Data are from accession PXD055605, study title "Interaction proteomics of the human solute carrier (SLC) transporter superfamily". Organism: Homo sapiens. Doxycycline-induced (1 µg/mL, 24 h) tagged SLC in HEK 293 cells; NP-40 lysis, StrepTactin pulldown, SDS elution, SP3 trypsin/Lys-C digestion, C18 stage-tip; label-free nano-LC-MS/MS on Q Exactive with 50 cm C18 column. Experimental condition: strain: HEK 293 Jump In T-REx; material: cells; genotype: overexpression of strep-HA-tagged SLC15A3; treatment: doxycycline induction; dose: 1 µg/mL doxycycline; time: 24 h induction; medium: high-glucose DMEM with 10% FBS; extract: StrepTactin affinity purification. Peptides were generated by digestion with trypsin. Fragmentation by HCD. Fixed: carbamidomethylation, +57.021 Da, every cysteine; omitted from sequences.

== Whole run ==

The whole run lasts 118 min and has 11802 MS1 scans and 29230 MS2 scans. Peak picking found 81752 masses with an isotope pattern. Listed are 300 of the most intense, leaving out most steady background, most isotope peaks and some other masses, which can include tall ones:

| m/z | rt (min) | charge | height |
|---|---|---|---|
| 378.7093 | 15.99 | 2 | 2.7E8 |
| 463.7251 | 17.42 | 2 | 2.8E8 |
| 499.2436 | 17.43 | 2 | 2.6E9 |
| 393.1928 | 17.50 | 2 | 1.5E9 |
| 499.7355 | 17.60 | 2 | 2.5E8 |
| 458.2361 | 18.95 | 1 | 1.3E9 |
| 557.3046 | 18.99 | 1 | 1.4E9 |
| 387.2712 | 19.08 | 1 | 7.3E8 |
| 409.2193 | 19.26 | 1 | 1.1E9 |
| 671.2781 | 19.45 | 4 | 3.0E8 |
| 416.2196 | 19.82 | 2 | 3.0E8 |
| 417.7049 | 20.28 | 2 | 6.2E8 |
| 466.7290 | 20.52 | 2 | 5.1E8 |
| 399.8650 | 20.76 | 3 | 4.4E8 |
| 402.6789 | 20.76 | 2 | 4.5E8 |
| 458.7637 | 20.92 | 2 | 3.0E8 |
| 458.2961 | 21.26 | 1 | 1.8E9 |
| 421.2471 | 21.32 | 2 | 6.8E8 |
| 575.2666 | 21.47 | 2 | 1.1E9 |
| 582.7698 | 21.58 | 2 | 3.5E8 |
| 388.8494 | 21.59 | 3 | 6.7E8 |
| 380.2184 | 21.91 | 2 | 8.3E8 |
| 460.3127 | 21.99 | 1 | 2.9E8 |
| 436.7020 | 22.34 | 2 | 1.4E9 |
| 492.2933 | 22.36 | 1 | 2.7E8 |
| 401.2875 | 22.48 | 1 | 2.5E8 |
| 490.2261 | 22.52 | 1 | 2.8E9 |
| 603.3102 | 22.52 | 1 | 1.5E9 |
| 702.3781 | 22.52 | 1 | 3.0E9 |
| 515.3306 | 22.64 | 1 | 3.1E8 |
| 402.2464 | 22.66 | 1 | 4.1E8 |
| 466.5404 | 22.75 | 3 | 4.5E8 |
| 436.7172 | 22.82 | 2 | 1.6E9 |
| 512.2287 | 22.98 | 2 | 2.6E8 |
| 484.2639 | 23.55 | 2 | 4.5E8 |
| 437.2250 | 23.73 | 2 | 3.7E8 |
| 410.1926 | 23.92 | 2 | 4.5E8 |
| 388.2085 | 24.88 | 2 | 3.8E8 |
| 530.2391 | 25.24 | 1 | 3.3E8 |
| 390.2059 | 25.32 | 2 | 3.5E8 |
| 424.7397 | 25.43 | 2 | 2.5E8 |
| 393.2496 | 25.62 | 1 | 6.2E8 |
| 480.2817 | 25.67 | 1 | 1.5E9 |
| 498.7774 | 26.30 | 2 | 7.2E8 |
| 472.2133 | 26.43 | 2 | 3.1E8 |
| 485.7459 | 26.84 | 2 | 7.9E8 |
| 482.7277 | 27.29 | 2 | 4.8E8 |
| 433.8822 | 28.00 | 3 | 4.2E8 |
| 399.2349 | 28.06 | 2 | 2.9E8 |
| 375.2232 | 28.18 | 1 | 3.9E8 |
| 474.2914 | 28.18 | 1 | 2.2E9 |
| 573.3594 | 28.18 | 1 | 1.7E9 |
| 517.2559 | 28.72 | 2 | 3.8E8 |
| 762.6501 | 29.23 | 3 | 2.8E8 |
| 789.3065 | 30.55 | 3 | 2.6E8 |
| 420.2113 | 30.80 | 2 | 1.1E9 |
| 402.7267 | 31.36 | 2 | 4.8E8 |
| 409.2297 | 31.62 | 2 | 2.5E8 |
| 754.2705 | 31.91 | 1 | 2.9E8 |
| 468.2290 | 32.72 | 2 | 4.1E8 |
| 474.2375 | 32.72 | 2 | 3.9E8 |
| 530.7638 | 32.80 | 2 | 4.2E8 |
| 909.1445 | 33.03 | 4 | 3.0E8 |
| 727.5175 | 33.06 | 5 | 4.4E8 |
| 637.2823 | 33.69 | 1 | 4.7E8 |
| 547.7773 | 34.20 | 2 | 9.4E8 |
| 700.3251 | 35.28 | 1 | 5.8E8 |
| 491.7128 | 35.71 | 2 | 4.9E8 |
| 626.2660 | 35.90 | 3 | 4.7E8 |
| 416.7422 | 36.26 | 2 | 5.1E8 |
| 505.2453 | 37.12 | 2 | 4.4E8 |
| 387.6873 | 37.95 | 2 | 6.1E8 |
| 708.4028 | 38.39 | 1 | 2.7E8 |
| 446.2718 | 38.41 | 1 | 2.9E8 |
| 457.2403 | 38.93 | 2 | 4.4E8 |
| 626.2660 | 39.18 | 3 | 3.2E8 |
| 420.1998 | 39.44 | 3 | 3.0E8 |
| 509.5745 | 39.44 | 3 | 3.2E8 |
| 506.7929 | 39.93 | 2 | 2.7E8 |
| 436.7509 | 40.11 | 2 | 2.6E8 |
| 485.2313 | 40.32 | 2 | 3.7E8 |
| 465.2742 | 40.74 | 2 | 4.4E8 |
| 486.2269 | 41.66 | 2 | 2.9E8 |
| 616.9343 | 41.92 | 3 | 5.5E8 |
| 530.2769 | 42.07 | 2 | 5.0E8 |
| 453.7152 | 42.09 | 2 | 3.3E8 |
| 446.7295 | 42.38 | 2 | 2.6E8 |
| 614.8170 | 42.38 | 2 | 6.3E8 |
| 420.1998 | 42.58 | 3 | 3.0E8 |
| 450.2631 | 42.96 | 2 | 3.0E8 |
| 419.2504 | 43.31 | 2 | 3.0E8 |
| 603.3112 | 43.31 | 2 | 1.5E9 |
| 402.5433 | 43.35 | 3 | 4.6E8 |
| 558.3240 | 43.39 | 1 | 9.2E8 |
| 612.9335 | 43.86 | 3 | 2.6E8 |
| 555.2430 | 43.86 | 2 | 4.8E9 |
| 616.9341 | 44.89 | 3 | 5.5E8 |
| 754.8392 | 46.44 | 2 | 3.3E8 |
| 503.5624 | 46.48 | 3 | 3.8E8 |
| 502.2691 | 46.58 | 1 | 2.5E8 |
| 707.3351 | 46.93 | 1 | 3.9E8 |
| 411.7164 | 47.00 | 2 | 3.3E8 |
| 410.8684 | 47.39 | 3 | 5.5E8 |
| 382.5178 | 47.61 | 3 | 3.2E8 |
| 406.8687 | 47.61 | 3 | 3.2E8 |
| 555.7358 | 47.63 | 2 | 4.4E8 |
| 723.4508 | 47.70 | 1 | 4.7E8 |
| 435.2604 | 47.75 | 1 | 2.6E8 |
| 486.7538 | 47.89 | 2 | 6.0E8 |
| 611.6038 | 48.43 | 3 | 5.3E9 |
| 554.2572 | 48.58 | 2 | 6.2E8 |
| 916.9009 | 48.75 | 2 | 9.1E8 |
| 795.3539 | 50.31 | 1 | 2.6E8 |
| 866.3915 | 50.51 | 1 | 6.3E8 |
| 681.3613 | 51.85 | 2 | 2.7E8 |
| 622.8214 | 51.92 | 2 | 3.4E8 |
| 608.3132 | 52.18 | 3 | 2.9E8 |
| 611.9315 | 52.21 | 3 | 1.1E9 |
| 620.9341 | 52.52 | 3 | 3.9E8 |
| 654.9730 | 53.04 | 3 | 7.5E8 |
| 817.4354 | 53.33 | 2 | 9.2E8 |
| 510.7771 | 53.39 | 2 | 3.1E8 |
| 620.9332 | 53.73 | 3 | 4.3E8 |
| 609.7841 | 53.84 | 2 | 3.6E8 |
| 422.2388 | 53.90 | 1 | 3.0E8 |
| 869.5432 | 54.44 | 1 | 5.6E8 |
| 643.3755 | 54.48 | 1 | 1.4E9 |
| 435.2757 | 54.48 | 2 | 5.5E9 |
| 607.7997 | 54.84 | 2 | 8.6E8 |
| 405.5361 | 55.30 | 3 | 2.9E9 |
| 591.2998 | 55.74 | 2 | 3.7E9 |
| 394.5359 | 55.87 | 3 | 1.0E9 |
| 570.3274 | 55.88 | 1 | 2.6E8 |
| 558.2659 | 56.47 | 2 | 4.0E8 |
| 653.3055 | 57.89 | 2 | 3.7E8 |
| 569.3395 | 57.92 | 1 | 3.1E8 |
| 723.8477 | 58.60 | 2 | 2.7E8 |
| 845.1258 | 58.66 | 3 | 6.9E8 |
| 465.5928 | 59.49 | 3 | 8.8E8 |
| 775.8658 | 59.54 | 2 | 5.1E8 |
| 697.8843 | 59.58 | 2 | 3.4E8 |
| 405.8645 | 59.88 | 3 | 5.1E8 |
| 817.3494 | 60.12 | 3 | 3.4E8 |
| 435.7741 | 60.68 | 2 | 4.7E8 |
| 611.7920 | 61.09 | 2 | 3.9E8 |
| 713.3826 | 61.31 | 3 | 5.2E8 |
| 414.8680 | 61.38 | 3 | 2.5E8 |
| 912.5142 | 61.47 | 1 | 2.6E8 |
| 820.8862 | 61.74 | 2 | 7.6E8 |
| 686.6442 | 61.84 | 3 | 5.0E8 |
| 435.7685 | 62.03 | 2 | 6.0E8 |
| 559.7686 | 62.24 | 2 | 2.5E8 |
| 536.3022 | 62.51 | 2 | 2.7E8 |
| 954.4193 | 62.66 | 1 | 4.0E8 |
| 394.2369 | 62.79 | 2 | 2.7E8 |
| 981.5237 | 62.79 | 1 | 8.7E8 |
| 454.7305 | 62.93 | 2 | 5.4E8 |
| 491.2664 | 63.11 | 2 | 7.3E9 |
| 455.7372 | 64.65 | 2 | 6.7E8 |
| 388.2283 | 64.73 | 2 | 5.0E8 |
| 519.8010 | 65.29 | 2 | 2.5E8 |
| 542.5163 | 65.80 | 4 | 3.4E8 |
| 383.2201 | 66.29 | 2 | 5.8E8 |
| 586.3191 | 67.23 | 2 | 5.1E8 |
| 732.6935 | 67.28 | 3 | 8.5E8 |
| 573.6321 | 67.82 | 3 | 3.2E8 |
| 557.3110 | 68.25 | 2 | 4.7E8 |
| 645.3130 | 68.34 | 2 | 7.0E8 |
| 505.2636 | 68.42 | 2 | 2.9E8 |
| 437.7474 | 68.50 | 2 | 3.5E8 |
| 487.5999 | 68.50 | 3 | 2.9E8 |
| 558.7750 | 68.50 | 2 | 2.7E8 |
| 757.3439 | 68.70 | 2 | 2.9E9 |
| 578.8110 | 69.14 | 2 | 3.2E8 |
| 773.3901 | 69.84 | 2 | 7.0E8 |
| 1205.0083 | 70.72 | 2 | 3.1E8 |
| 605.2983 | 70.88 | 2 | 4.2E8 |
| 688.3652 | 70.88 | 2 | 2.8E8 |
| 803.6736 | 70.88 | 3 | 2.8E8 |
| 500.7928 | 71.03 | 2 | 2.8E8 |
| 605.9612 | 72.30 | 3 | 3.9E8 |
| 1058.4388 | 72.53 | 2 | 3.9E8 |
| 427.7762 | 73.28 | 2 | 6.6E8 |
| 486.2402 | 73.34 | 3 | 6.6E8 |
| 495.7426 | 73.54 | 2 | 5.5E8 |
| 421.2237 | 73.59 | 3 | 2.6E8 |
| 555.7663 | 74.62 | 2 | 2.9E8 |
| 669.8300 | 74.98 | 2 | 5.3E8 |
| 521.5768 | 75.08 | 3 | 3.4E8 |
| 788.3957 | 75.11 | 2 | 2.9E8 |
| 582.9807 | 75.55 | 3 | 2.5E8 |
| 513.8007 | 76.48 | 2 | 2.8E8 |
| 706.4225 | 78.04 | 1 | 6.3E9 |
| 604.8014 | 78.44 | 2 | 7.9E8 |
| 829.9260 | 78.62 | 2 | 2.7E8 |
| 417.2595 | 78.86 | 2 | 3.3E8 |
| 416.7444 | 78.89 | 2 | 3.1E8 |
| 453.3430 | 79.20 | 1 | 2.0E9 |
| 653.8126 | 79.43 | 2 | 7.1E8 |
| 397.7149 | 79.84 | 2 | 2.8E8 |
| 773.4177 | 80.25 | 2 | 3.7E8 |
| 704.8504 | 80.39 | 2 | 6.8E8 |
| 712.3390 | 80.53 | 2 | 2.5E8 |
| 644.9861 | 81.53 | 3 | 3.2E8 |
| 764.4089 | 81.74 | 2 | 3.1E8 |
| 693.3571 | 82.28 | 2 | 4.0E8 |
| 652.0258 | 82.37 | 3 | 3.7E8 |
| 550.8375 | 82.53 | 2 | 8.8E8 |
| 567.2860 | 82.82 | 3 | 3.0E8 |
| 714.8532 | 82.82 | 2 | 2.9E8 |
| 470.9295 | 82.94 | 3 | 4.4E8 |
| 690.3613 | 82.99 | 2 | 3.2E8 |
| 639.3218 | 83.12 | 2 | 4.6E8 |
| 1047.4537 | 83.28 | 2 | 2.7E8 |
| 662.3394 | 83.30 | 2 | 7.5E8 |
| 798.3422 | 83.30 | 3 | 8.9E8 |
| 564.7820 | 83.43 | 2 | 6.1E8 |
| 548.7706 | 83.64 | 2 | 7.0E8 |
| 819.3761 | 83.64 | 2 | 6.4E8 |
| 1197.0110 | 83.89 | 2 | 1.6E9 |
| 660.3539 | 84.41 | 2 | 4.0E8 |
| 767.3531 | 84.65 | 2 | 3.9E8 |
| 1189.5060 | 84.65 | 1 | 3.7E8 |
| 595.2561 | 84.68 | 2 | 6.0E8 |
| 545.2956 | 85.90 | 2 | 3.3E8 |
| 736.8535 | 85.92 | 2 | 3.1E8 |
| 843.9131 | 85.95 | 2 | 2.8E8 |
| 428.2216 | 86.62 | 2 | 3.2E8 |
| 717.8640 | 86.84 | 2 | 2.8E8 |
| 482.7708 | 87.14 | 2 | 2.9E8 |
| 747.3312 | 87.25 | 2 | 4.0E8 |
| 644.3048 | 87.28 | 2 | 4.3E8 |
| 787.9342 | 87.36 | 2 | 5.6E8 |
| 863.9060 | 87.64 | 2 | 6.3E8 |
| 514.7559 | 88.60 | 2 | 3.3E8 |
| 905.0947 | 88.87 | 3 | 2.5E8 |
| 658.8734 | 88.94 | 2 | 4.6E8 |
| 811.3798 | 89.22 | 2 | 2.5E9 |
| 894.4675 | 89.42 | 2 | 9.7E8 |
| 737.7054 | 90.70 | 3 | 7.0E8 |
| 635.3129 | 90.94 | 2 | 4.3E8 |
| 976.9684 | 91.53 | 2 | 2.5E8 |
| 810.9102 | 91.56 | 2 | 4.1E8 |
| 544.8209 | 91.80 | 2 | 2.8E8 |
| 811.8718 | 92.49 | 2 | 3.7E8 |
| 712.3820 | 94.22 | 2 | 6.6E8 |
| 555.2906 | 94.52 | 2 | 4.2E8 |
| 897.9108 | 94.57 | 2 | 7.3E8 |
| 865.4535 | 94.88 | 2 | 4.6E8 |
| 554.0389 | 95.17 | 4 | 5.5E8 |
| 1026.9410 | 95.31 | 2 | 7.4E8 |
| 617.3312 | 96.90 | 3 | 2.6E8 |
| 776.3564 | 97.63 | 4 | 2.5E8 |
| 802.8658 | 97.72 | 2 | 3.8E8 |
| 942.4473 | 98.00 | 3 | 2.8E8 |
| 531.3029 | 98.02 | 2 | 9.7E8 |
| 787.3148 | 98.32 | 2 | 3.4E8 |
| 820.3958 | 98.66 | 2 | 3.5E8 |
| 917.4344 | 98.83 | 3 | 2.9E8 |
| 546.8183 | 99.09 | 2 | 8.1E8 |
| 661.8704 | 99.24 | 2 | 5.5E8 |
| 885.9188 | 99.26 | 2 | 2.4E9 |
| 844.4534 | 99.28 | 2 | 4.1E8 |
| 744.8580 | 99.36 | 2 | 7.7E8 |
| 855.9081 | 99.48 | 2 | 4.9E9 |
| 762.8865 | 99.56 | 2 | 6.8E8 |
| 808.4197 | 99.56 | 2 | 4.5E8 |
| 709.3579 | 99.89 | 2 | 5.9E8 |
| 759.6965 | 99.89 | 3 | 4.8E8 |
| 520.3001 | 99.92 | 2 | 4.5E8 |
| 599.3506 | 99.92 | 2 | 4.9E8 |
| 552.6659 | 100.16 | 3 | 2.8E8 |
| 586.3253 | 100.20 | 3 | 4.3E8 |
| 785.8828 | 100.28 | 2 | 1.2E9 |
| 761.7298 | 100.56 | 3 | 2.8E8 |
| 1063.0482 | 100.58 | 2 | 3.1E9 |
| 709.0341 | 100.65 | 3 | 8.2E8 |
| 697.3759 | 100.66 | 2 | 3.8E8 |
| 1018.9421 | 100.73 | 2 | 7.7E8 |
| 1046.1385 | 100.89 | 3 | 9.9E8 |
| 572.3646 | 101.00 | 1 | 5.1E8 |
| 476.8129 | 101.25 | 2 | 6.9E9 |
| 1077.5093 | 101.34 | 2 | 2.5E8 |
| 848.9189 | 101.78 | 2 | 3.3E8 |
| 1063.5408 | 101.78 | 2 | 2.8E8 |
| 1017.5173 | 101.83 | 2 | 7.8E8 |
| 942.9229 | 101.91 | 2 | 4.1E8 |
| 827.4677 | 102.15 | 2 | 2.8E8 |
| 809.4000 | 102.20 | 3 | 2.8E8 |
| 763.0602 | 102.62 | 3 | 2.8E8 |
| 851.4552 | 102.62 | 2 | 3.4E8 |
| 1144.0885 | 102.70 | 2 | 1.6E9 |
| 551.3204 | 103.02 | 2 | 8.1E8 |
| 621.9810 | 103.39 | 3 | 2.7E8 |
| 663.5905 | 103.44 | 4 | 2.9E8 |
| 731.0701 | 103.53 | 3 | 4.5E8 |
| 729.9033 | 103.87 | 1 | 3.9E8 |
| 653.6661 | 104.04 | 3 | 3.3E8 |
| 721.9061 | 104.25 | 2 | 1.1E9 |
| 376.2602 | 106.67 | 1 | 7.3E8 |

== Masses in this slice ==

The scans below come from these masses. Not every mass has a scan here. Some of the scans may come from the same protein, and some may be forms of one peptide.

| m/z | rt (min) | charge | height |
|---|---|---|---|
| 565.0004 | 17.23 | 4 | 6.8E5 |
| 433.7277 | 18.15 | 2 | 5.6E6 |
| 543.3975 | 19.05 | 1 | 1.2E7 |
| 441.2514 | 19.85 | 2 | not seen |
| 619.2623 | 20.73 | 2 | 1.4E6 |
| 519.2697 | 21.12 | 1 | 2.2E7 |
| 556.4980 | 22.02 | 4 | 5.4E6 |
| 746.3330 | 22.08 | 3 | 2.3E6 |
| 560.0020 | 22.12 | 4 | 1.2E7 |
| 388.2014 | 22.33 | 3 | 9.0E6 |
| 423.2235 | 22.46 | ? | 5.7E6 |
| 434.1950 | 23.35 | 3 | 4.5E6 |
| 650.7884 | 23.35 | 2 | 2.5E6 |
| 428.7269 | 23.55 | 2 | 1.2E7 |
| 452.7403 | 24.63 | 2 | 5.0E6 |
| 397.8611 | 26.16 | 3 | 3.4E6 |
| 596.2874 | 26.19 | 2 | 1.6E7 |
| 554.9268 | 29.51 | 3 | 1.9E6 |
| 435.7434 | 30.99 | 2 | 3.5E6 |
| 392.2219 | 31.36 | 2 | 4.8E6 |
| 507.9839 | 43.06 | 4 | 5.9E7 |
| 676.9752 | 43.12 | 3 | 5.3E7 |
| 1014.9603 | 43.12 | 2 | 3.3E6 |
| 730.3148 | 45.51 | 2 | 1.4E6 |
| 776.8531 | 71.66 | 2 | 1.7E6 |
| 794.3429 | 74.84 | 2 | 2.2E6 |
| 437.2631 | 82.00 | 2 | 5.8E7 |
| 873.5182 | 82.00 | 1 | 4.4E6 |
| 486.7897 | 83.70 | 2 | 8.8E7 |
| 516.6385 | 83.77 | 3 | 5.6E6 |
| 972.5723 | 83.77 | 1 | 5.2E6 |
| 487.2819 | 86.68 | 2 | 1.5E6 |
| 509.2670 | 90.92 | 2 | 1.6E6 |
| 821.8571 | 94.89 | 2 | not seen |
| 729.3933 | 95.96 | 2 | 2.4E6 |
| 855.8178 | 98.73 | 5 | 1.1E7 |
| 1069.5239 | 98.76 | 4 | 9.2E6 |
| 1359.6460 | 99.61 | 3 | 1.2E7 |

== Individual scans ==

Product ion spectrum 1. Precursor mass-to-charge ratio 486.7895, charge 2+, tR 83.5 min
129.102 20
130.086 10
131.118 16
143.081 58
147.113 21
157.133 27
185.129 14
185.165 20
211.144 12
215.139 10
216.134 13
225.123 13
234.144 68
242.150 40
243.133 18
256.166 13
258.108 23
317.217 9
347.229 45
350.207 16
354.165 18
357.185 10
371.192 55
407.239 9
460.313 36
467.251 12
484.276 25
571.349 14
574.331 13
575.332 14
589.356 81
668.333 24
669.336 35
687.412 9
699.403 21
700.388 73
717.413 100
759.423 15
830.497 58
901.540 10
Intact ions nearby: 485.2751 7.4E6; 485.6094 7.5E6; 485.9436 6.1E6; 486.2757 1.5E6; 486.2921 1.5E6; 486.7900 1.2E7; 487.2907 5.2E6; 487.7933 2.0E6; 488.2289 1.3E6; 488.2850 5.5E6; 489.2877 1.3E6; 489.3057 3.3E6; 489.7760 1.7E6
Leading candidate: AALQELLSK - 0.99
Ions assigned: y6 (717.413) | y5 (589.356) | y6-NH3 (700.388) | y2 (234.144) | b2 (143.081) | y7 (830.497) | int(LQE) (371.192) | y3 (347.229) | int(LQ) (242.150) | y4 (460.313) | int(AL-CO) (157.133) | int(LQEL) (484.276) | int(QE) (258.108) | y1 (147.113) | y6-H2O (699.403) | y1-H2O (129.102) | int(EL) (243.133) | y6-H2O 2+ (350.207) | y5-H2O (571.349) | int(AL) (185.129) | int(EL-H2O) (225.123) | b3 (256.166) | y2-H2O (216.134) | y8 (901.540) | int(EL-CO) (215.139) | y1-NH3 (130.086) | y7-NH3 2+ (407.239)

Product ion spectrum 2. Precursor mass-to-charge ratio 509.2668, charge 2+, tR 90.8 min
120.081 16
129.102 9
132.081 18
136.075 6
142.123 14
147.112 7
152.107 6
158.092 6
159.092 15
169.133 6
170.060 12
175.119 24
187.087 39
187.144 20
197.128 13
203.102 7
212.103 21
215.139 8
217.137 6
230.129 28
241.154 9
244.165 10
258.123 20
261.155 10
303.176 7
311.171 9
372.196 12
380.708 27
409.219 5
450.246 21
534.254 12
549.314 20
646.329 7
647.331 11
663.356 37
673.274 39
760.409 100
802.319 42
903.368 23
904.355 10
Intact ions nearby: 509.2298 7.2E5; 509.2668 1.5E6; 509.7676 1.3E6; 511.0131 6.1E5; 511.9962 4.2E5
Leading candidate: AWPNVFQR - 0.99
Ions assigned: y6 (760.409) | y5 (663.356) | a2 (230.129) | y6 2+ (380.708) | y1 (175.119) | int(PN) (212.103) | y3 (450.246) | y4 (549.314) | b2 (258.123) | immonium F (120.081) | immonium W (159.092) | y6-NH3 2+ (372.196) | int(PNV) (311.171) | y5-NH3 (646.329) | y2 (303.176) | y1-NH3 (158.092)

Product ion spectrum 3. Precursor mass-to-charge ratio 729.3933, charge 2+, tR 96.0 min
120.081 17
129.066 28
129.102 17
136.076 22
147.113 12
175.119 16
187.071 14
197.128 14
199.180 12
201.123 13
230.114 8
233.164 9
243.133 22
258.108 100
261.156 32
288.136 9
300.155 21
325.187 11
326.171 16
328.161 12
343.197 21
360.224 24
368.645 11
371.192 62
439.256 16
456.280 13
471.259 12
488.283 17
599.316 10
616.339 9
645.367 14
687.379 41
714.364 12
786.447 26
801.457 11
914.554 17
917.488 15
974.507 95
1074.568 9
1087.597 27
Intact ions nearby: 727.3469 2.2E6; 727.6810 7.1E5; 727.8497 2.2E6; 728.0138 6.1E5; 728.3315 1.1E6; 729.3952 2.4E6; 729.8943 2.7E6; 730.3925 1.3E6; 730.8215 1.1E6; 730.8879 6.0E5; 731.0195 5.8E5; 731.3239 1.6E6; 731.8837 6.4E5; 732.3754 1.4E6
Leading candidate: not identified

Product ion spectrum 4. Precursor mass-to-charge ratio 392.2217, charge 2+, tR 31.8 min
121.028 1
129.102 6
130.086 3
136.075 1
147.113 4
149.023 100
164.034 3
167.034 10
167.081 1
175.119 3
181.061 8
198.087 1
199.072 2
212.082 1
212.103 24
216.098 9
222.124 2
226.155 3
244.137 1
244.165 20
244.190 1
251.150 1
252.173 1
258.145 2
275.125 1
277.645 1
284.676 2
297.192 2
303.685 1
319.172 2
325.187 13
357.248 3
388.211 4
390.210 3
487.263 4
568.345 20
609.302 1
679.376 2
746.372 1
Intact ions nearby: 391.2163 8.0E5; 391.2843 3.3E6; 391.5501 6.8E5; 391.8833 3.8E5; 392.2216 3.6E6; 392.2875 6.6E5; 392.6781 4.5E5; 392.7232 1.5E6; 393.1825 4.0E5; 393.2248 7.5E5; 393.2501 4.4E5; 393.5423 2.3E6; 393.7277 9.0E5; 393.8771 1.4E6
Leading candidate: SQPNIPK - 0.95
Ions assigned: y2 (244.165) | y5 (568.345) | int(PNI) (325.187) | b2 (216.098) | y1-H2O (129.102) | y1 (147.113) | y1-NH3 (130.086) | y3 (357.248) | y2-H2O (226.155) | b2-NH3 (199.072) | y5 2+ (284.676) | y6-NH3 (679.376) | b2-H2O (198.087)

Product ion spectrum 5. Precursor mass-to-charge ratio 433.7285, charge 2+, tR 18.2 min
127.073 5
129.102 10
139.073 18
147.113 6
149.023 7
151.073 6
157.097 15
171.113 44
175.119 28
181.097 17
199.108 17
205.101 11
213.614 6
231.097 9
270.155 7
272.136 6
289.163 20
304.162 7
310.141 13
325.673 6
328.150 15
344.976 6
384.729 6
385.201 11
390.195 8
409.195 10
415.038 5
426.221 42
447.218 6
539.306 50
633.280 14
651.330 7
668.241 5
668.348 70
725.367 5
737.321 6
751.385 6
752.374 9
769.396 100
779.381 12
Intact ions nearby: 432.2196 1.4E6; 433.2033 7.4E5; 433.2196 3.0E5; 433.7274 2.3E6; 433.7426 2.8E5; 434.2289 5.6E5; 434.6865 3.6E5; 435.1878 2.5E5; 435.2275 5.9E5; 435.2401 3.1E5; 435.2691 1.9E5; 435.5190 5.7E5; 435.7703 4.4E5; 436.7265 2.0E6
Leading candidate: PTEIHNR - 0.99
Ions assigned: y6 (769.396) | y5 (668.348) | y4 (539.306) | a2 (171.113) | y3 (426.221) | y1 (175.119) | y2 (289.163) | b2-H2O (181.097) | b2 (199.108) | b3 (328.150) | b3-H2O (310.141) | y6 2+ (385.201) | y3-NH3 (409.195) | int(TE) (231.097) | y6-NH3 (752.374) | y4 2+ (270.155) | y2-NH3 (272.136) | y5-H2O 2+ (325.673) | y6-H2O (751.385)

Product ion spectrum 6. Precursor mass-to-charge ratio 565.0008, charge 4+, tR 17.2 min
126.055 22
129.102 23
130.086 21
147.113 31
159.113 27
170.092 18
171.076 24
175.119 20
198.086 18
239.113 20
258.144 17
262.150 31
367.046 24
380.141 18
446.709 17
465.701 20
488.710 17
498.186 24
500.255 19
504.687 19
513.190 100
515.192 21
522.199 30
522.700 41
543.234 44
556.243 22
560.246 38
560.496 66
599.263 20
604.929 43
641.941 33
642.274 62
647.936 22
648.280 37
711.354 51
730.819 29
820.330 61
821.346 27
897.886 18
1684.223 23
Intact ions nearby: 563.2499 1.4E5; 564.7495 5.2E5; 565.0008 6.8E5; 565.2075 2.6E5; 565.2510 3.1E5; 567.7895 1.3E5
Leading candidate: QSVEASGHHTHHQSDNNNEK as its M+1 isotope - 0.90
Ions assigned: p-NH3 4+ (560.496) | b7-NH3 (642.274) | y7 (820.330) | y9 2+ (543.234) | y16 3+ (604.929) | p-H2O 4+ (560.246) | y1 (147.113) | y12 2+ (730.819) | y1-H2O (129.102) | y17 3+ (647.936) | y1-NH3 (130.086) | y8-H2O 2+ (465.701) | int(HT) (239.113) | b2-H2O (198.086) | y16-H2O 2+ (897.886) | y2-H2O (258.144)

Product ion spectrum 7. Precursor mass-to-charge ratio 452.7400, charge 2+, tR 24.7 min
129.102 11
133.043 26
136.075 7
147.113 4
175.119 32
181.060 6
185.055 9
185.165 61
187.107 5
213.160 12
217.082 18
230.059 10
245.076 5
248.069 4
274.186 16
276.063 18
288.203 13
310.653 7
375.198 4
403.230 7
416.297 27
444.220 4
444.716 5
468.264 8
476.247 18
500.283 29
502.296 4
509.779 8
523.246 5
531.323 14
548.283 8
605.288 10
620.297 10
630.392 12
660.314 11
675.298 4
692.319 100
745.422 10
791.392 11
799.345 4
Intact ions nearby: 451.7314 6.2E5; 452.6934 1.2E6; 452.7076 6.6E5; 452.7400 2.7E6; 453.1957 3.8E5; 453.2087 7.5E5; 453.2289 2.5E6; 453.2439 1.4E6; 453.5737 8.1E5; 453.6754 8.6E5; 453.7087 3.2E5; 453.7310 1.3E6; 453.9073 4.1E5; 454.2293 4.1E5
Leading candidate: LVSETAER - 0.99
Ions assigned: y6 (692.319) | a2 (185.165) | y1 (175.119) | y4 (476.247) | int(SE) (217.082) | b2 (213.160) | y7 (791.392) | y5 (605.288) | int(VS) (187.107) | y6-NH3 (675.298) | y3 (375.198)

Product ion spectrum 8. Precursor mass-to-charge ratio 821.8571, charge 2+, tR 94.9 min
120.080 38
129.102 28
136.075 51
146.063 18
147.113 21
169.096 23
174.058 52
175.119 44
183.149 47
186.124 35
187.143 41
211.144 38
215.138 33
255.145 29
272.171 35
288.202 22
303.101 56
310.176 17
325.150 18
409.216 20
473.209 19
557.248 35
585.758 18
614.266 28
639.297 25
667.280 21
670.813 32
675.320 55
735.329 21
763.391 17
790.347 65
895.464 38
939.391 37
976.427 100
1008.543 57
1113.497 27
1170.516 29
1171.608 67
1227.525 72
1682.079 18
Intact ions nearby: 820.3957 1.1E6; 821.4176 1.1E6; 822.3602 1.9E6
Leading candidate: [Acetyl]-MELGGHWDMNSAPR - 0.99
Ions assigned: y8 (976.427) | y11 (1227.525) | y7 (790.347) | b2 (303.101) | y6 (675.320) | b1 (174.058) | y1 (175.119) | y9 2+ (557.248) | y2 (272.171) | y12 2+ (670.813) | y2-NH3 (255.145) | y10 (1170.516) | y11 2+ (614.266) | y9 (1113.497) | int(AP) (169.096) | y13 2+ (735.329) | b6 (667.280) | b4 (473.209) | y10 2+ (585.758) | a1 (146.063)

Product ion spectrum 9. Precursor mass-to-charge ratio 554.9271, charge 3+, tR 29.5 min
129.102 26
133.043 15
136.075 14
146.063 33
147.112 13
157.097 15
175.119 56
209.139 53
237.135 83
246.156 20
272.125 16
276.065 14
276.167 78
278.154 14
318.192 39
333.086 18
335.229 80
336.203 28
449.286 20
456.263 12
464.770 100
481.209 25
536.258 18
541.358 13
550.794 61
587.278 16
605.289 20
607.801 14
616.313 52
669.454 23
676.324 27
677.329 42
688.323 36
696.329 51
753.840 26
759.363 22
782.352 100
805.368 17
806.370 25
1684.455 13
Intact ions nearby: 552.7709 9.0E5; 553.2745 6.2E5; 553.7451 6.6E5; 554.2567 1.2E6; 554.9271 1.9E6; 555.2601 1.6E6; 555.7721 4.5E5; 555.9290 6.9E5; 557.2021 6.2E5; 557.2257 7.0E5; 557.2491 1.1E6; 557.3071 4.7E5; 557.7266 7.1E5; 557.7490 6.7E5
Leading candidate: VGDCMGDSGDKPLRR - 0.99
Ions assigned: y8 2+ (464.770) | y14 2+ (782.352) | y5 2+ (335.229) | y10 2+ (550.794) | y1 (175.119) | y11 2+ (616.313) | y12 2+ (696.329) | y13 2+ (753.840) | a2 (129.102) | y5 (669.454) | int(GDC) (333.086) | b3 (272.125) | b2 (157.097) | immonium C(cam) (133.043) | int(DC) (276.065) | y11-NH3 2+ (607.801) | y4 (541.358)

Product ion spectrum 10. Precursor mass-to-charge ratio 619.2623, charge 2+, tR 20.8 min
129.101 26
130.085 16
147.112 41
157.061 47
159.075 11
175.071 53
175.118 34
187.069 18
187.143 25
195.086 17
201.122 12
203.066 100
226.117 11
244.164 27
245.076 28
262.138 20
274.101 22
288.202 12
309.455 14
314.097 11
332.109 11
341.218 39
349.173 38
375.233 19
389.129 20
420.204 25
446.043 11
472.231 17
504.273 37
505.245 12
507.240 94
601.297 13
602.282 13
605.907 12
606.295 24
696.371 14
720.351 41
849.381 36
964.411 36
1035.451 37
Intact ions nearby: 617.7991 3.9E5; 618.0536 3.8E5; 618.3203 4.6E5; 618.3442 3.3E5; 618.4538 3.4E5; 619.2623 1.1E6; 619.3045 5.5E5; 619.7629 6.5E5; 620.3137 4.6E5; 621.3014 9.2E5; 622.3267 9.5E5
Leading candidate: SDADENVSASDK - 0.99
Ions assigned: b2 (203.066) | y5 (507.240) | a2 (175.071) | y7 (720.351) | y1 (147.112) | y3 (349.173) | y10 (1035.451) | y8 (849.381) | y9 (964.411) | int(DE) (245.076) | y1-H2O (129.101) | y4 (420.204) | b3 (274.101) | y2 (262.138) | b4 (389.129) | int(DA) (187.069) | y1-NH3 (130.085) | int(SA) (159.075)

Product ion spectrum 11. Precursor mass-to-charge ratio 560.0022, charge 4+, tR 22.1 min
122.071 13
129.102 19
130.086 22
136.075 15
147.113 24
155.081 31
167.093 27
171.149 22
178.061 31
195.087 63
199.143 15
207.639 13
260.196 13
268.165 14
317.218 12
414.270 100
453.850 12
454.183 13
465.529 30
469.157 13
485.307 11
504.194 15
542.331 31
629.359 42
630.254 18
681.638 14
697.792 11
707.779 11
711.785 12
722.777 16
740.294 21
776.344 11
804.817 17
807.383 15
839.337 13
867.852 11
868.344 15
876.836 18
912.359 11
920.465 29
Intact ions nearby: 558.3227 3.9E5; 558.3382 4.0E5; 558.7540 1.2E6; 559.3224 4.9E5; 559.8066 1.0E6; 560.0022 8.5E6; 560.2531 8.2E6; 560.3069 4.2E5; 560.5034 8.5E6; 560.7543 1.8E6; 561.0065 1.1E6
Leading candidate: GHGHDHE[Methyl]HSHGGYGESGAPGIK - 0.55; else GHGHD[Methyl]HEHSHGGYGESGAPGIK - 0.25
Localization is not certain.
Ions assigned, assuming the first: y4 (414.270) | b2 (195.087) | y7 (629.359) | int(PG) (155.081) | y6 (542.331) | a2 (167.093) | y1 (147.113) | y1-NH3 (130.086) | b14 2+ (740.294) | y1-H2O (129.102) | b12 2+ (630.254) | b17 2+ (876.836) | b15 2+ (804.817) | b5 (504.194) | immonium Y (136.075) | y20 3+ (681.638) | int(PGI) (268.165) | y4 2+ (207.639) | y2 (260.196) | y3 (317.218) | b13 2+ (711.785) | y5 (485.307) | b18 2+ (912.359)

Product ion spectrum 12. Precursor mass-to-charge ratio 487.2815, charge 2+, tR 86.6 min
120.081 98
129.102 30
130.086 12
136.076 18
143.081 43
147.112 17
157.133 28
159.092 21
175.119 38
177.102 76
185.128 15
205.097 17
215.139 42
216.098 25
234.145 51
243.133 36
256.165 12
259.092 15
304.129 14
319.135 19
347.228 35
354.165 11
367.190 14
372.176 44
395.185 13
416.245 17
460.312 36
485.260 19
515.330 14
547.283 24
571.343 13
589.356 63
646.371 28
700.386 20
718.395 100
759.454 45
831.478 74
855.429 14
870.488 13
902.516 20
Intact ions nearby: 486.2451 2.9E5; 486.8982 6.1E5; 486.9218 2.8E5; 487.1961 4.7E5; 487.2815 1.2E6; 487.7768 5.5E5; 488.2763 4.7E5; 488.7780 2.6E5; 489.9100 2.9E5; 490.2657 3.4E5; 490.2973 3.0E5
Compared with scan 1, the neutral mass is about 0.98 Da heavier. The peaks in common include scan 1's b2, b3, y1, y2, y3, y4 and y5. Moved by the same mass: scan 1's y6 to 718.395, y7 to 831.478, y8 to 902.516.
Leading candidate: AALQ[Deamidated]ELLSK - 0.99
Ions assigned: y6 (718.395) | y7 (831.478) | y5 (589.356) | y2 (234.145) | int(LQ[Deamidated]E) (372.176) | b2 (143.081) | int(LQ[Deamidated]-CO) (215.139) | int(LQ[Deamidated]) (243.133) | y4 (460.312) | y3 (347.228) | y1-H2O (129.102) | int(AL-CO) (157.133) | y6-H2O (700.386) | y8 (902.516) | int(LQ[Deamidated]EL) (485.260) | y1 (147.112) | y7 2+ (416.245) | int(Q[Deamidated]E) (259.092) | int(AL) (185.128) | y5-H2O (571.343) | y1-NH3 (130.086) | b3 (256.165) | int(LQ[Deamidated]E-H2O) (354.165)

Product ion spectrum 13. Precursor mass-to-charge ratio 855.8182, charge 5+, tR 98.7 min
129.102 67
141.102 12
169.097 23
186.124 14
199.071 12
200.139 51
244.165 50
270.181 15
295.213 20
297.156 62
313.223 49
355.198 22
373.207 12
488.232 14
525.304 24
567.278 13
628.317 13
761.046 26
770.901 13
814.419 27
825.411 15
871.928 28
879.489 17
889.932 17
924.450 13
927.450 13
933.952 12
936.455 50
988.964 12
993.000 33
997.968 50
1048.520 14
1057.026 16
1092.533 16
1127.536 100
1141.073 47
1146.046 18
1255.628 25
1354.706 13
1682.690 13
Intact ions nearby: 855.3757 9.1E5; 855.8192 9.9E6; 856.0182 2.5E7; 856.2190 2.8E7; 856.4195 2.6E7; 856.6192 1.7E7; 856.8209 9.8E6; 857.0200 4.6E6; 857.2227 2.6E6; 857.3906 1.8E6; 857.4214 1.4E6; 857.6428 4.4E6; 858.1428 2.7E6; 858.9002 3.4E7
Leading candidate: AKIPDPSAVKPEDWDESEPAQIEDSSVVKPAGWLDDEPK - 0.99
Ions assigned: y10 (1127.536) | y1-H2O (129.102) | int(PAQ) (297.156) | b2 (200.139) | b18 2+ (997.968) | y2 (244.165) | y17 2+ (936.455) | b3 (313.223) | y21 2+ (1141.073) | y18 2+ (993.000) | y16 2+ (871.928) | y15 2+ (814.419) | y21 3+ (761.046) | y11 (1255.628) | b5 (525.304) | int(PA) (169.097) | b7 2+ (355.198) | b3-H2O (295.213) | b21 2+ (1146.046) | b16 2+ (889.932) | b9 (879.489) | y19 2+ (1057.026) | y20 2+ (1092.533) | b15 2+ (825.411) | y19-NH3 2+ (1048.520) | y4 (488.232) | y17-H2O 2+ (927.450) | y11 2+ (628.317) | y14 2+ (770.901) | b17-H2O 2+ (924.450) | int(PDPSAV) (567.278) | y12 (1354.706) | int(PA-CO) (141.102) | b18-H2O 2+ (988.964) | y3 (373.207)

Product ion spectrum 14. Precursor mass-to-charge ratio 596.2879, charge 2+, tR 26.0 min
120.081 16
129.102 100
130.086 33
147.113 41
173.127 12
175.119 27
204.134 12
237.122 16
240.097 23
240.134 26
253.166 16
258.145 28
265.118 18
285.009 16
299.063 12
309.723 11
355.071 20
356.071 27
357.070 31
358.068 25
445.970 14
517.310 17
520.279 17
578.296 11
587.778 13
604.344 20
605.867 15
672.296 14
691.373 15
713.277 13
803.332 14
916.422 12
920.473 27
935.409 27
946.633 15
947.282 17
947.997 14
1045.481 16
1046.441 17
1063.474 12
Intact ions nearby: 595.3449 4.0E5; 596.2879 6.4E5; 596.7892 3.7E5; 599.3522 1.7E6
Leading candidate: KQNDGEMLEK - 0.99
Ions assigned: y1-H2O (129.102) | y1 (147.113) | y1-NH3 (130.086) | y2-H2O (258.145) | y8 (935.409) | b2-NH3 (240.134) | y4 (520.279) | y9-NH3 (1046.441) | b6 (672.296) | b7 (803.332) | p-NH3 2+ (587.778) | y9 (1063.474) | b8 (916.422)

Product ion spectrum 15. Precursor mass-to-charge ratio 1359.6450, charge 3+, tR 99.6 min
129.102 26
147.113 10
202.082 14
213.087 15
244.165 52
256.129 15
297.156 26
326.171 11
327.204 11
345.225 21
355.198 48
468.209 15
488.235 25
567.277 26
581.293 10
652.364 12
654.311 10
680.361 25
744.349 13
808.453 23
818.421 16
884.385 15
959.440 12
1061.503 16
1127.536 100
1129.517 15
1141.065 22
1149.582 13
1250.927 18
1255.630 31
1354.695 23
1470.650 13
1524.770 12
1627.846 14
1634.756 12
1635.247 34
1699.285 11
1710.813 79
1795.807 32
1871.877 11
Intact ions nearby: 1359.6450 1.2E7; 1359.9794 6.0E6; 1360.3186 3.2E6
Leading candidate: IPDPSAVKPEDWDESEPAQIEDSSVVKPAGWLDDEPK as its M+1 isotope - 0.85; else IPDPSAVKPEDWDESEPAQ[Deamidated]IEDSSVVKPAGWLDDEPK - 0.05
Deamidation and a 13C precursor both add about 1 Da.
Ions assigned, assuming the first: y10 (1127.536) | y2 (244.165) | y3-H2O (355.198) | y29 2+ isotope (1635.247) | b16 (1795.807) | y11 (1255.630) | int(PAQ) (297.156) | y1-H2O (129.102) | int(PDPSAV) (567.277) | b7 (680.361) | y4 (488.235) | b8 (808.453) | y12 (1354.695) | y21 2+ (1141.065) | y34 3+ (1250.927) | int(PSA) (256.129) | int(PDPSA) (468.209) | int(PD) (213.087) | y15 (1627.846) | b11 (1149.582) | y8 (959.440) | a7 (652.364) | y29 2+ (1634.756) | y17 (1871.877) | b3 (326.171) | y1 (147.113) | b6 (581.293) | int(PAQIED) (654.311)

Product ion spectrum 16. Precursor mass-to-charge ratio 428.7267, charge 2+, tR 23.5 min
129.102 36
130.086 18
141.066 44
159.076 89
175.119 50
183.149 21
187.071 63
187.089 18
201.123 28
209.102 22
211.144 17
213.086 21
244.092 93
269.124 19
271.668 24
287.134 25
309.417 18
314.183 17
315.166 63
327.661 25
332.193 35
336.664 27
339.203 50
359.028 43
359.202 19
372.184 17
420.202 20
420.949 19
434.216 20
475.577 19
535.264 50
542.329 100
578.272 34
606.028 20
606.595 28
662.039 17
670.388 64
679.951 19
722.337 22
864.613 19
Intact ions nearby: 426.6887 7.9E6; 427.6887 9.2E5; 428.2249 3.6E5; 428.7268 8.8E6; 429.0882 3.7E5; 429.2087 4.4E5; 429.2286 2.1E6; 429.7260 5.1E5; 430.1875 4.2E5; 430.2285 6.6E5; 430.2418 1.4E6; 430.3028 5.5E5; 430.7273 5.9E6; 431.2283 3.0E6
Leading candidate: GEGAPIQGK - 0.45
Ions assigned: y5 (542.329) | b3 (244.092) | a2 (159.076) | y7 (670.388) | y3-NH3 (315.166) | b2 (187.071) | int(PIQ) (339.203) | y1-H2O (129.102) | y3 (332.193) | y5 2+ (271.668) | int(PI-CO) (183.149) | y1-NH3 (130.086) | y3-H2O (314.183) | int(PI) (211.144)

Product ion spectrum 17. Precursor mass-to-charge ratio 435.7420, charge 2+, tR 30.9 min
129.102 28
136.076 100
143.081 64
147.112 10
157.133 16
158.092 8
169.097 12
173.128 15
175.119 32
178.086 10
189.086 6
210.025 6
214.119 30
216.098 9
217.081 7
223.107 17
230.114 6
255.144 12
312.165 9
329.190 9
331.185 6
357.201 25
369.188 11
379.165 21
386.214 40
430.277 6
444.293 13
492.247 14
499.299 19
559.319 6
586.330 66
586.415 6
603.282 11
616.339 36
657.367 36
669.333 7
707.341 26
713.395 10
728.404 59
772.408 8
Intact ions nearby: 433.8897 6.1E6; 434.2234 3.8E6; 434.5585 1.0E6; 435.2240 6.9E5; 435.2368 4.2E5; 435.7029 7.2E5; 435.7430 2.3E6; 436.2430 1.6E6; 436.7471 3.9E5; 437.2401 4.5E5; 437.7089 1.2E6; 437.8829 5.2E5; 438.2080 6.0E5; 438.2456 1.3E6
Leading candidate: AAAASLGGPR - 0.99
Ions assigned: y6 (586.330) | b2 (143.081) | y8 (728.404) | y4 (386.214) | y7 (657.367) | y1 (175.119) | b3 (214.119) | y5 (499.299) | y2-NH3 (255.144) | y4-NH3 (369.188) | y3 (329.190) | y3-NH3 (312.165) | y1-NH3 (158.092) | int(AAS) (230.114)

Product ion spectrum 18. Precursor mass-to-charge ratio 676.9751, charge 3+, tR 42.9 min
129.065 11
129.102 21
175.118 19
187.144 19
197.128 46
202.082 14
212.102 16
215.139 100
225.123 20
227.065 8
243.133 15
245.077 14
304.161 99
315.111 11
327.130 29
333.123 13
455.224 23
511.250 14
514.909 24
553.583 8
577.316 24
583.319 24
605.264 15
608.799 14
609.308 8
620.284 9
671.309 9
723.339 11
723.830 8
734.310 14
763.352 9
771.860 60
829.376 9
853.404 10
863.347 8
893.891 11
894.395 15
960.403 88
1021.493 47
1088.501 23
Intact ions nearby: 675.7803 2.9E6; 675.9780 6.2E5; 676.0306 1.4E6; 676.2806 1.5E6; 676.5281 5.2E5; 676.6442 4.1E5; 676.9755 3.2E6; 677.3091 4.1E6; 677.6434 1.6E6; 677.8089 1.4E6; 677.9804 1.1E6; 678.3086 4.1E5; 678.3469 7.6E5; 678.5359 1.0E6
Leading candidate: EIEDPNDKKPEEWDER - 0.99
Ions assigned: a2 (215.139) | y2 (304.161) | y7 (960.403) | y12 2+ (771.860) | int(DPN) (327.130) | int(PNDKK) (583.319) | y8 (1088.501) | int(PNDK) (455.224) | b2-H2O (225.123) | y1 (175.118) | int(PN) (212.102) | y4 (605.264) | b2 (243.133) | y14 2+ isotope (894.395) | y9 2+ (608.799) | int(ED) (245.077) | y5 (734.310) | y14 2+ (893.891) | y11 2+ (723.339) | y13 2+ (829.376) | p-NH3 3+ (671.309) | y12-NH3 2+ (763.352) | int(ED-H2O) (227.065) | y6 (863.347)

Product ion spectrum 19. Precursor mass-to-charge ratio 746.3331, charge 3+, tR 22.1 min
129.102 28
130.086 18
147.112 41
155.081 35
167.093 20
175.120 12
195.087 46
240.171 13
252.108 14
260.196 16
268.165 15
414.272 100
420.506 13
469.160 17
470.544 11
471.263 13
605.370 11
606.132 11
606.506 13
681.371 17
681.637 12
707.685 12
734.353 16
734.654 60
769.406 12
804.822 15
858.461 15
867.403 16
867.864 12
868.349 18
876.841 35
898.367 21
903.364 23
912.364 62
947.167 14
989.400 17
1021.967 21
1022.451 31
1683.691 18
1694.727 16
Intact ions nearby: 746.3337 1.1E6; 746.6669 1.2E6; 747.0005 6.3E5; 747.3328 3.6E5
Leading candidate: GHGHDHEHSHGGYGE[Methyl]SGAPGIK - 0.30
Ions assigned: y4 (414.272) | b18 2+ (912.364) | b2 (195.087) | y1 (147.112) | b17 2+ (876.841) | int(PG) (155.081) | y1-H2O (129.102) | b18-H2O 2+ (903.364) | y20 2+ (1021.967) | a2 (167.093) | y1-NH3 (130.086) | b20 2+ (989.400) | y17 2+ (867.403) | y15 2+ (734.353) | y2 (260.196) | int(PGI) (268.165) | b15 2+ (804.822) | b3 (252.108) | y20 3+ (681.637)

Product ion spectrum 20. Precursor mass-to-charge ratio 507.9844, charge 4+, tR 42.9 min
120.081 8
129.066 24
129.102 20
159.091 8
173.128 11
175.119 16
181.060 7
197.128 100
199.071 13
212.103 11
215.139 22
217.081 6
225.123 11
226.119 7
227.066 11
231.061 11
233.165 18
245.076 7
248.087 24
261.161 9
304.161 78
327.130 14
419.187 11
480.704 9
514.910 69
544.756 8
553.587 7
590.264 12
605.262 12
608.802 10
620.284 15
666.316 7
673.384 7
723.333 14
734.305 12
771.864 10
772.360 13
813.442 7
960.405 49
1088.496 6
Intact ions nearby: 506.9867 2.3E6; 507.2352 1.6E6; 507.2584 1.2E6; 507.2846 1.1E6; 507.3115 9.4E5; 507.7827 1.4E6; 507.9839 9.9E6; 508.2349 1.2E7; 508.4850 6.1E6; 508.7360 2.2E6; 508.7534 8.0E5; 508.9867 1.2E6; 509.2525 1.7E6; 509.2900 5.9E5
Same neutral mass as scan 18, at another charge and at about the same time. The peaks in common include scan 18's y2, y4, y5, y7, y8, y9 2+, y11 2+ and y12 2+.
Leading candidate: EIEDPNDKKPEEWDER - 0.99
Ions assigned: y2 (304.161) | y12 3+ (514.910) | y7 (960.405) | a2 (215.139) | y1 (175.119) | y11 2+ (723.333) | int(DPN) (327.130) | y12 2+ isotope (772.360) | y4 (605.262) | y5 (734.305) | int(ED-H2O) (227.066) | b2-H2O (225.123) | int(PN) (212.103) | y3 (419.187) | y12 2+ (771.864) | y9 2+ (608.802) | y7 2+ (480.704) | immonium W (159.091) | y8 2+ (544.756) | int(ED) (245.076) | y10 2+ (666.316) | int(ED-CO) (217.081) | y8 (1088.496)

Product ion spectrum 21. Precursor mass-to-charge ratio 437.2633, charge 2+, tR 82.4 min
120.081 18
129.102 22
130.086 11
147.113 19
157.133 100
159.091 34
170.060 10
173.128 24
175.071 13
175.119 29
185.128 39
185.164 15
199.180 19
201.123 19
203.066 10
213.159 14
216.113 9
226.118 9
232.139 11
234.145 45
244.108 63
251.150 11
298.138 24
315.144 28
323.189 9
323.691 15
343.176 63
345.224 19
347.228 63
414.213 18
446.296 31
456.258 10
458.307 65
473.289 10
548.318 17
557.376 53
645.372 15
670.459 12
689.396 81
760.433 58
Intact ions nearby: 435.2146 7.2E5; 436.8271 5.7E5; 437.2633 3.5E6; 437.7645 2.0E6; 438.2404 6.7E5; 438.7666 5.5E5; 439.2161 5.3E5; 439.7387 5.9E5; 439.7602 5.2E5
Leading candidate: LAGWVLSK - 0.99
Ions assigned: a2 (157.133) | y6 (689.396) | int(GW) (244.108) | y3 (347.228) | int(GWV) (343.176) | y7 (760.433) | y2 (234.145) | b2 (185.128) | immonium W (159.091) | y4 (446.296) | int(AGW) (315.144) | int(LS-CO) (173.128) | y1-H2O (129.102) | y1 (147.113) | int(LS) (201.123) | int(AGWV) (414.213) | int(VL-CO) (185.164) | int(VL) (213.159) | y1-NH3 (130.086) | int(GWVL) (456.258) | int(GW-CO) (216.113)

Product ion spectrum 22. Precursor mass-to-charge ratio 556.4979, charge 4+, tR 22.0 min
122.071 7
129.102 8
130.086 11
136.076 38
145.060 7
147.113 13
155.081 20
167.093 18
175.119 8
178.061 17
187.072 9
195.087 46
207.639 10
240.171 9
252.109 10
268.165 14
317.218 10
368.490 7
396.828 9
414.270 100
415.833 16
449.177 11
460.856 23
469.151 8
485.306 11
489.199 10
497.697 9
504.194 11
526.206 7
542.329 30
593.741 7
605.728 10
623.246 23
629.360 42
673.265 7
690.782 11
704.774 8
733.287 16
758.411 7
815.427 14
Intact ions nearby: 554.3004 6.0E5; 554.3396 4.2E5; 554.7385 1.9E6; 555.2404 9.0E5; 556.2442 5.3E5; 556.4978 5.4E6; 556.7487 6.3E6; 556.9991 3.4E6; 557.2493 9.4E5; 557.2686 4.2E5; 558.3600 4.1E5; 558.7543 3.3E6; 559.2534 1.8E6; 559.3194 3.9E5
Leading candidate: GHGHDHEHSHGGYGESGAPGIK - 0.99
Ions assigned: y4 (414.270) | b2 (195.087) | y7 (629.360) | immonium Y (136.076) | y6 (542.329) | b12 2+ (623.246) | int(PG) (155.081) | a2 (167.093) | b14 2+ (733.287) | b12 3+ (415.833) | int(PGI) (268.165) | y9 (815.427) | y1 (147.113) | y5 (485.306) | y1-NH3 (130.086) | b5 (504.194) | y3 (317.218) | b3 (252.109) | y4 2+ (207.639) | b14 3+ (489.199) | int(GE) (187.072) | b11 3+ (396.828) | b9 2+ (497.697) | y1-H2O (129.102) | b13 2+ (704.774) | int(SG) (145.060) | y8 (758.411)

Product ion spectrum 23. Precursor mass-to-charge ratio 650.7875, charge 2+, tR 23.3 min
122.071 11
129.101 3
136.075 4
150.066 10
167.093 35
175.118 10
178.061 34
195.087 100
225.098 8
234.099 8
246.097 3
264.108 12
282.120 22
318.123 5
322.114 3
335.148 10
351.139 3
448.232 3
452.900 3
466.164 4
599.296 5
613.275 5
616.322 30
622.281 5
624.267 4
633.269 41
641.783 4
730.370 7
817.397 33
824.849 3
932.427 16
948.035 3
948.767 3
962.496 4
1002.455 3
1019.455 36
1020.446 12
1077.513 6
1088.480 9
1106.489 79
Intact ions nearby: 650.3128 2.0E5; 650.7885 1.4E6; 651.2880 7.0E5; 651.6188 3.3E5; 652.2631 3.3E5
Leading candidate: GHSSDSNPAICR - 0.99
Ions assigned: b2 (195.087) | y10 (1106.489) | y9 (1019.455) | a2 (167.093) | y7 (817.397) | y5 (616.322) | b3 (282.120) | y8 (932.427) | b3-H2O (264.108) | y1 (175.118) | y2 (335.148) | y10-H2O (1088.480) | int(HS) (225.098) | y6 (730.370) | y11-H2O 2+ (613.275) | y2-NH3 (318.123) | y11 2+ (622.281) | y5-NH3 (599.296) | p-H2O 2+ (641.783) | b5-H2O (466.164) | y3 (448.232) | b4-H2O (351.139)

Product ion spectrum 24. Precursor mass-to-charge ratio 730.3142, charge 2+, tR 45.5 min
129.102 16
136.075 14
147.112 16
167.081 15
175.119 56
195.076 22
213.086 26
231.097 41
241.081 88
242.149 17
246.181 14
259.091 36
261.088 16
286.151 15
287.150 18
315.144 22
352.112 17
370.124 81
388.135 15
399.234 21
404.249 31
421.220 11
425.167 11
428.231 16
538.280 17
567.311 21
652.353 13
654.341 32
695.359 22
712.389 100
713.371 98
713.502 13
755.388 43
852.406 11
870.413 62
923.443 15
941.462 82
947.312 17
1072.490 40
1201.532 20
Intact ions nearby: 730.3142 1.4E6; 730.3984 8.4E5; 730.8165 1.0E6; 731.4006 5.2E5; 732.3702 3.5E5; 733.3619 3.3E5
Leading candidate: EEEMADTSYGTVK - 0.99
Ions assigned: b2-H2O (241.081) | y9 (941.462) | b3-H2O (370.124) | y8 (870.413) | y7 (755.388) | a2 (231.097) | y10 (1072.490) | b2 (259.091) | y6 (654.341) | y4 (404.249) | y5 (567.311) | y11 (1201.532) | y1-H2O (129.102) | int(EM) (261.088) | y1 (147.112) | b3 (388.135) | y9-H2O (923.443) | y2 (246.181) | immonium Y (136.075) | y8-H2O (852.406)

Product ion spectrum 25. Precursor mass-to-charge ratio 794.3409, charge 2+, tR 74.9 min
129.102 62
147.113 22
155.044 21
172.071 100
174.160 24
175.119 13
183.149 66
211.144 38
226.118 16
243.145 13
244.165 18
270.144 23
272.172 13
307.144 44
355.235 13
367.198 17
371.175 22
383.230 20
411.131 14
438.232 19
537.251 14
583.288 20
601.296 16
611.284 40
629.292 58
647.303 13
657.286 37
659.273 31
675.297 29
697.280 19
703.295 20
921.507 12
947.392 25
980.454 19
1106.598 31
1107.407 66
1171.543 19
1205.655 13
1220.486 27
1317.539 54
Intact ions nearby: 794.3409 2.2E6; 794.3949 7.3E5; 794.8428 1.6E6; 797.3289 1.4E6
Leading candidate: GNVPLCSYCMVCK - 0.99
Ions assigned: b2 (172.071) | y8 (1107.407) | y1-H2O (129.102) | y10 (1317.539) | y2 (307.144) | y10 2+ (659.273) | y9 (1220.486) | y1 (147.113) | int(PLC) (371.175) | b2-NH3 (155.044) | y5 (697.280) | int(CSY) (411.131) | y4 (537.251) | a3 (243.145)
Probable second peptide in the scan: TPALVNAAVTYSKPR (2+, m/z 794.45): y1 (175.119) | b3 (270.144) | y2 (272.172) | b4 (383.230) | y8 (921.507) | y10 (1106.598) | y11 (1205.655)

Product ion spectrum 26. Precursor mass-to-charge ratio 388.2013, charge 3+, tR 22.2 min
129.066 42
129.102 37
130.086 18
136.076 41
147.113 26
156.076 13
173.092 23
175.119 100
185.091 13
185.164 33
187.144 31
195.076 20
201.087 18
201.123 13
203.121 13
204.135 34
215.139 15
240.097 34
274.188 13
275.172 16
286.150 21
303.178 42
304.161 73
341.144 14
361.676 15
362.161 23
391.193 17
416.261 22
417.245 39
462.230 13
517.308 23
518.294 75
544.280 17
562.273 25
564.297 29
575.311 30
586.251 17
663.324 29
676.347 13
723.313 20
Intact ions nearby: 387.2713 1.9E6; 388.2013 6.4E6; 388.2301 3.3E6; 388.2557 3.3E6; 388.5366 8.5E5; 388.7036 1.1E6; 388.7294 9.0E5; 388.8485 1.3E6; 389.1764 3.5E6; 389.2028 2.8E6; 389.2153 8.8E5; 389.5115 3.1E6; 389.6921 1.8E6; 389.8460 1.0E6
Leading candidate: AGVVIHCNHR - 0.90
Ions assigned: y1 (175.119) | b2 (129.066) | y5 2+ (362.161) | y5 (723.313) | y4 (586.251)

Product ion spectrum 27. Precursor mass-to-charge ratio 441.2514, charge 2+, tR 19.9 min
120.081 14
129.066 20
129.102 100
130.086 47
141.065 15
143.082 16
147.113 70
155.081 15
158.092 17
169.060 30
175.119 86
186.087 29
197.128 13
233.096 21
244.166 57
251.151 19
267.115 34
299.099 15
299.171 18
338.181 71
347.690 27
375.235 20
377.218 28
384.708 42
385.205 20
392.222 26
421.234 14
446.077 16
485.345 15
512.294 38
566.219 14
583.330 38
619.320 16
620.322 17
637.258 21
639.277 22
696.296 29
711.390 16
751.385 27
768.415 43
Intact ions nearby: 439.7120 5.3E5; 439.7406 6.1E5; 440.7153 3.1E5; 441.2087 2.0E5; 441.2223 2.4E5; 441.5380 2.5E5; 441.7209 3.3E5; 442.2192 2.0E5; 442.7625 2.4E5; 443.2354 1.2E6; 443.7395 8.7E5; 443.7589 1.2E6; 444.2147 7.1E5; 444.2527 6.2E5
Leading candidate: IGQAHTVR - 0.99
Ions assigned: y1 (175.119) | int(HTV) (338.181) | y7 (768.415) | y7 2+ (384.708) | y5 (583.330) | y4 (512.294) | y7-NH3 (751.385) | y3 (375.235) | b3 (299.171) | y1-NH3 (158.092) | y6 (711.390)

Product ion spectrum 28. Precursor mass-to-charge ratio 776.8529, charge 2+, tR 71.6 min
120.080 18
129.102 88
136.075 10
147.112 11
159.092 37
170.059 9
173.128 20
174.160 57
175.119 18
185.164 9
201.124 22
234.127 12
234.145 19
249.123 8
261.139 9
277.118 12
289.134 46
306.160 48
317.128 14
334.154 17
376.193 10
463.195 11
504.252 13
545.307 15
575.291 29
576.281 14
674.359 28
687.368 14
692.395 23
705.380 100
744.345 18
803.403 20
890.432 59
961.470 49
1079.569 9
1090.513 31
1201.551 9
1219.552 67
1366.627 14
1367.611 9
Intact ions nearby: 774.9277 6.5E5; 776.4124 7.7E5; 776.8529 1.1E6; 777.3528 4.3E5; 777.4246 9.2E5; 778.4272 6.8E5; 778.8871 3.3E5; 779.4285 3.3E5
Leading candidate: WFEEASEVAQSNR - 0.99
Ions assigned: y11 (1219.552) | y8 (890.432) | y9 (961.470) | a2 (306.160) | immonium W (159.092) | y10 (1090.513) | y5 (575.291) | y6 (674.359) | y7 (803.403) | immonium F (120.080) | y1 (175.119) | b2 (334.154) | y12 (1366.627) | y4 (504.252) | int(FE) (277.118) | b3 (463.195) | y3 (376.193) | y11-H2O (1201.551) | int(FE-CO) (249.123)

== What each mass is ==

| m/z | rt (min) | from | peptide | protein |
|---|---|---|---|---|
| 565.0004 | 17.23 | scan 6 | QSVEASGHHTHHQSDNNNEK as its M+1 isotope | DCAF6 |
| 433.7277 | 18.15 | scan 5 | PTEIHNR | CNIH4 |
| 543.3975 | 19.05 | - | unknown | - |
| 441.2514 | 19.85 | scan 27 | IGQAHTVR | DGKE |
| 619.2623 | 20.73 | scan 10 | SDADENVSASDK | RAD50 |
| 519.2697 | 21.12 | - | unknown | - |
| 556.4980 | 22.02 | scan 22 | GHGHDHEHSHGGYGESGAPGIK | SLC39A7 |
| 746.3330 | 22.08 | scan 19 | GHGHDHEHSHGGYGE[Methyl]SGAPGIK (only a guess) | SLC39A7, if the peptide is right |
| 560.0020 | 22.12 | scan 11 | GHGHDHE[Methyl]HSHGGYGESGAPGIK (uncertain) | SLC39A7, if the peptide is right |
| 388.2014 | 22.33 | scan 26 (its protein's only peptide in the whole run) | AGVVIHCNHR | SRD5A3 (rests on one peptide) |
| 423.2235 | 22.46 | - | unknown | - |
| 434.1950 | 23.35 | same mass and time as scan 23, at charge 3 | GHSSDSNPAICR | RRP12 |
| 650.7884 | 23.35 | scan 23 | GHSSDSNPAICR | RRP12 |
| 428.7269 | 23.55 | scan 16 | GEGAPIQGK (only a guess) | RRBP1, if the peptide is right |
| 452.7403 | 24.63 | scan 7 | LVSETAER | MFSD9 |
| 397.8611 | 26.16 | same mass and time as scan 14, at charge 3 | KQNDGEMLEK | CLGN |
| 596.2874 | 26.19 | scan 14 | KQNDGEMLEK | CLGN |
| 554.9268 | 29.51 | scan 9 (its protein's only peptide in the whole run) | VGDCMGDSGDKPLRR | SLC20A1 (rests on one peptide) |
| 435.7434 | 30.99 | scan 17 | AAAASLGGPR | TMEM9 |
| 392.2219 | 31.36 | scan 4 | SQPNIPK | DHCR7 |
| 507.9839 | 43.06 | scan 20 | EIEDPNDKKPEEWDER | CLGN |
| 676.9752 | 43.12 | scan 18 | EIEDPNDKKPEEWDER | CLGN |
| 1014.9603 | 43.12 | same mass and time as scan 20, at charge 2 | EIEDPNDKKPEEWDER | CLGN |
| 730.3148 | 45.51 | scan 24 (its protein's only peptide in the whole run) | EEEMADTSYGTVK | SLC10A4 (rests on one peptide) |
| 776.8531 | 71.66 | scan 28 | WFEEASEVAQSNR | DCAF6 |
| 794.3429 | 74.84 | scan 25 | GNVPLCSYCMVCK | DGKE |
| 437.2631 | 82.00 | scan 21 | LAGWVLSK | CLGN |
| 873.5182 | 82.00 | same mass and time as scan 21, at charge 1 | LAGWVLSK | CLGN |
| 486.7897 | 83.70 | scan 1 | AALQELLSK | RPS25 |
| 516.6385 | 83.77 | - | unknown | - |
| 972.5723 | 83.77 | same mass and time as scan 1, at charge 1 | AALQELLSK | RPS25 |
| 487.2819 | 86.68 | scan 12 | AALQ[Deamidated]ELLSK | RPS25 |
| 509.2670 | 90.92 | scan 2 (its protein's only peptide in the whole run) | AWPNVFQR | SLC37A3 (rests on one peptide) |
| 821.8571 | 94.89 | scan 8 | [Acetyl]-MELGGHWDMNSAPR | MFSD9 |
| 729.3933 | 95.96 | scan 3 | unknown | - |
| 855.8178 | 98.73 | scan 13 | AKIPDPSAVKPEDWDESEPAQIEDSSVVKPAGWLDDEPK | CLGN |
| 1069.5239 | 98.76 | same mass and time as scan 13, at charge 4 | AKIPDPSAVKPEDWDESEPAQIEDSSVVKPAGWLDDEPK | CLGN |
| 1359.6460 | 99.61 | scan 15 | IPDPSAVKPEDWDESEPAQIEDSSVVKPAGWLDDEPK as its M+1 isotope | CLGN |

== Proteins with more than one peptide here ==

- Scans 6 and 28: 2 peptides of DDB1- and CUL4-associated factor 6 (DCAF6, Q58WW2). These scans cover residues 352-364 and 446-465 of its 860 residues.
- Scans 7 and 8: 2 peptides of Major facilitator superfamily domain-containing protein 9 (MFSD9, Q8NBP5). These scans cover residues 1-22 of its 474 residues.
- Scans 13, 14, 15, 18, 20 and 21: 5 peptides of Calmegin (CLGN, O14967). These scans cover residues 71-78, 266-320 and 541-550 of its 610 residues.
- Scans 25 and 27: 2 peptides of Diacylglycerol kinase epsilon (DGKE, P52429). These scans cover residues 130-142 and 501-508 of its 567 residues.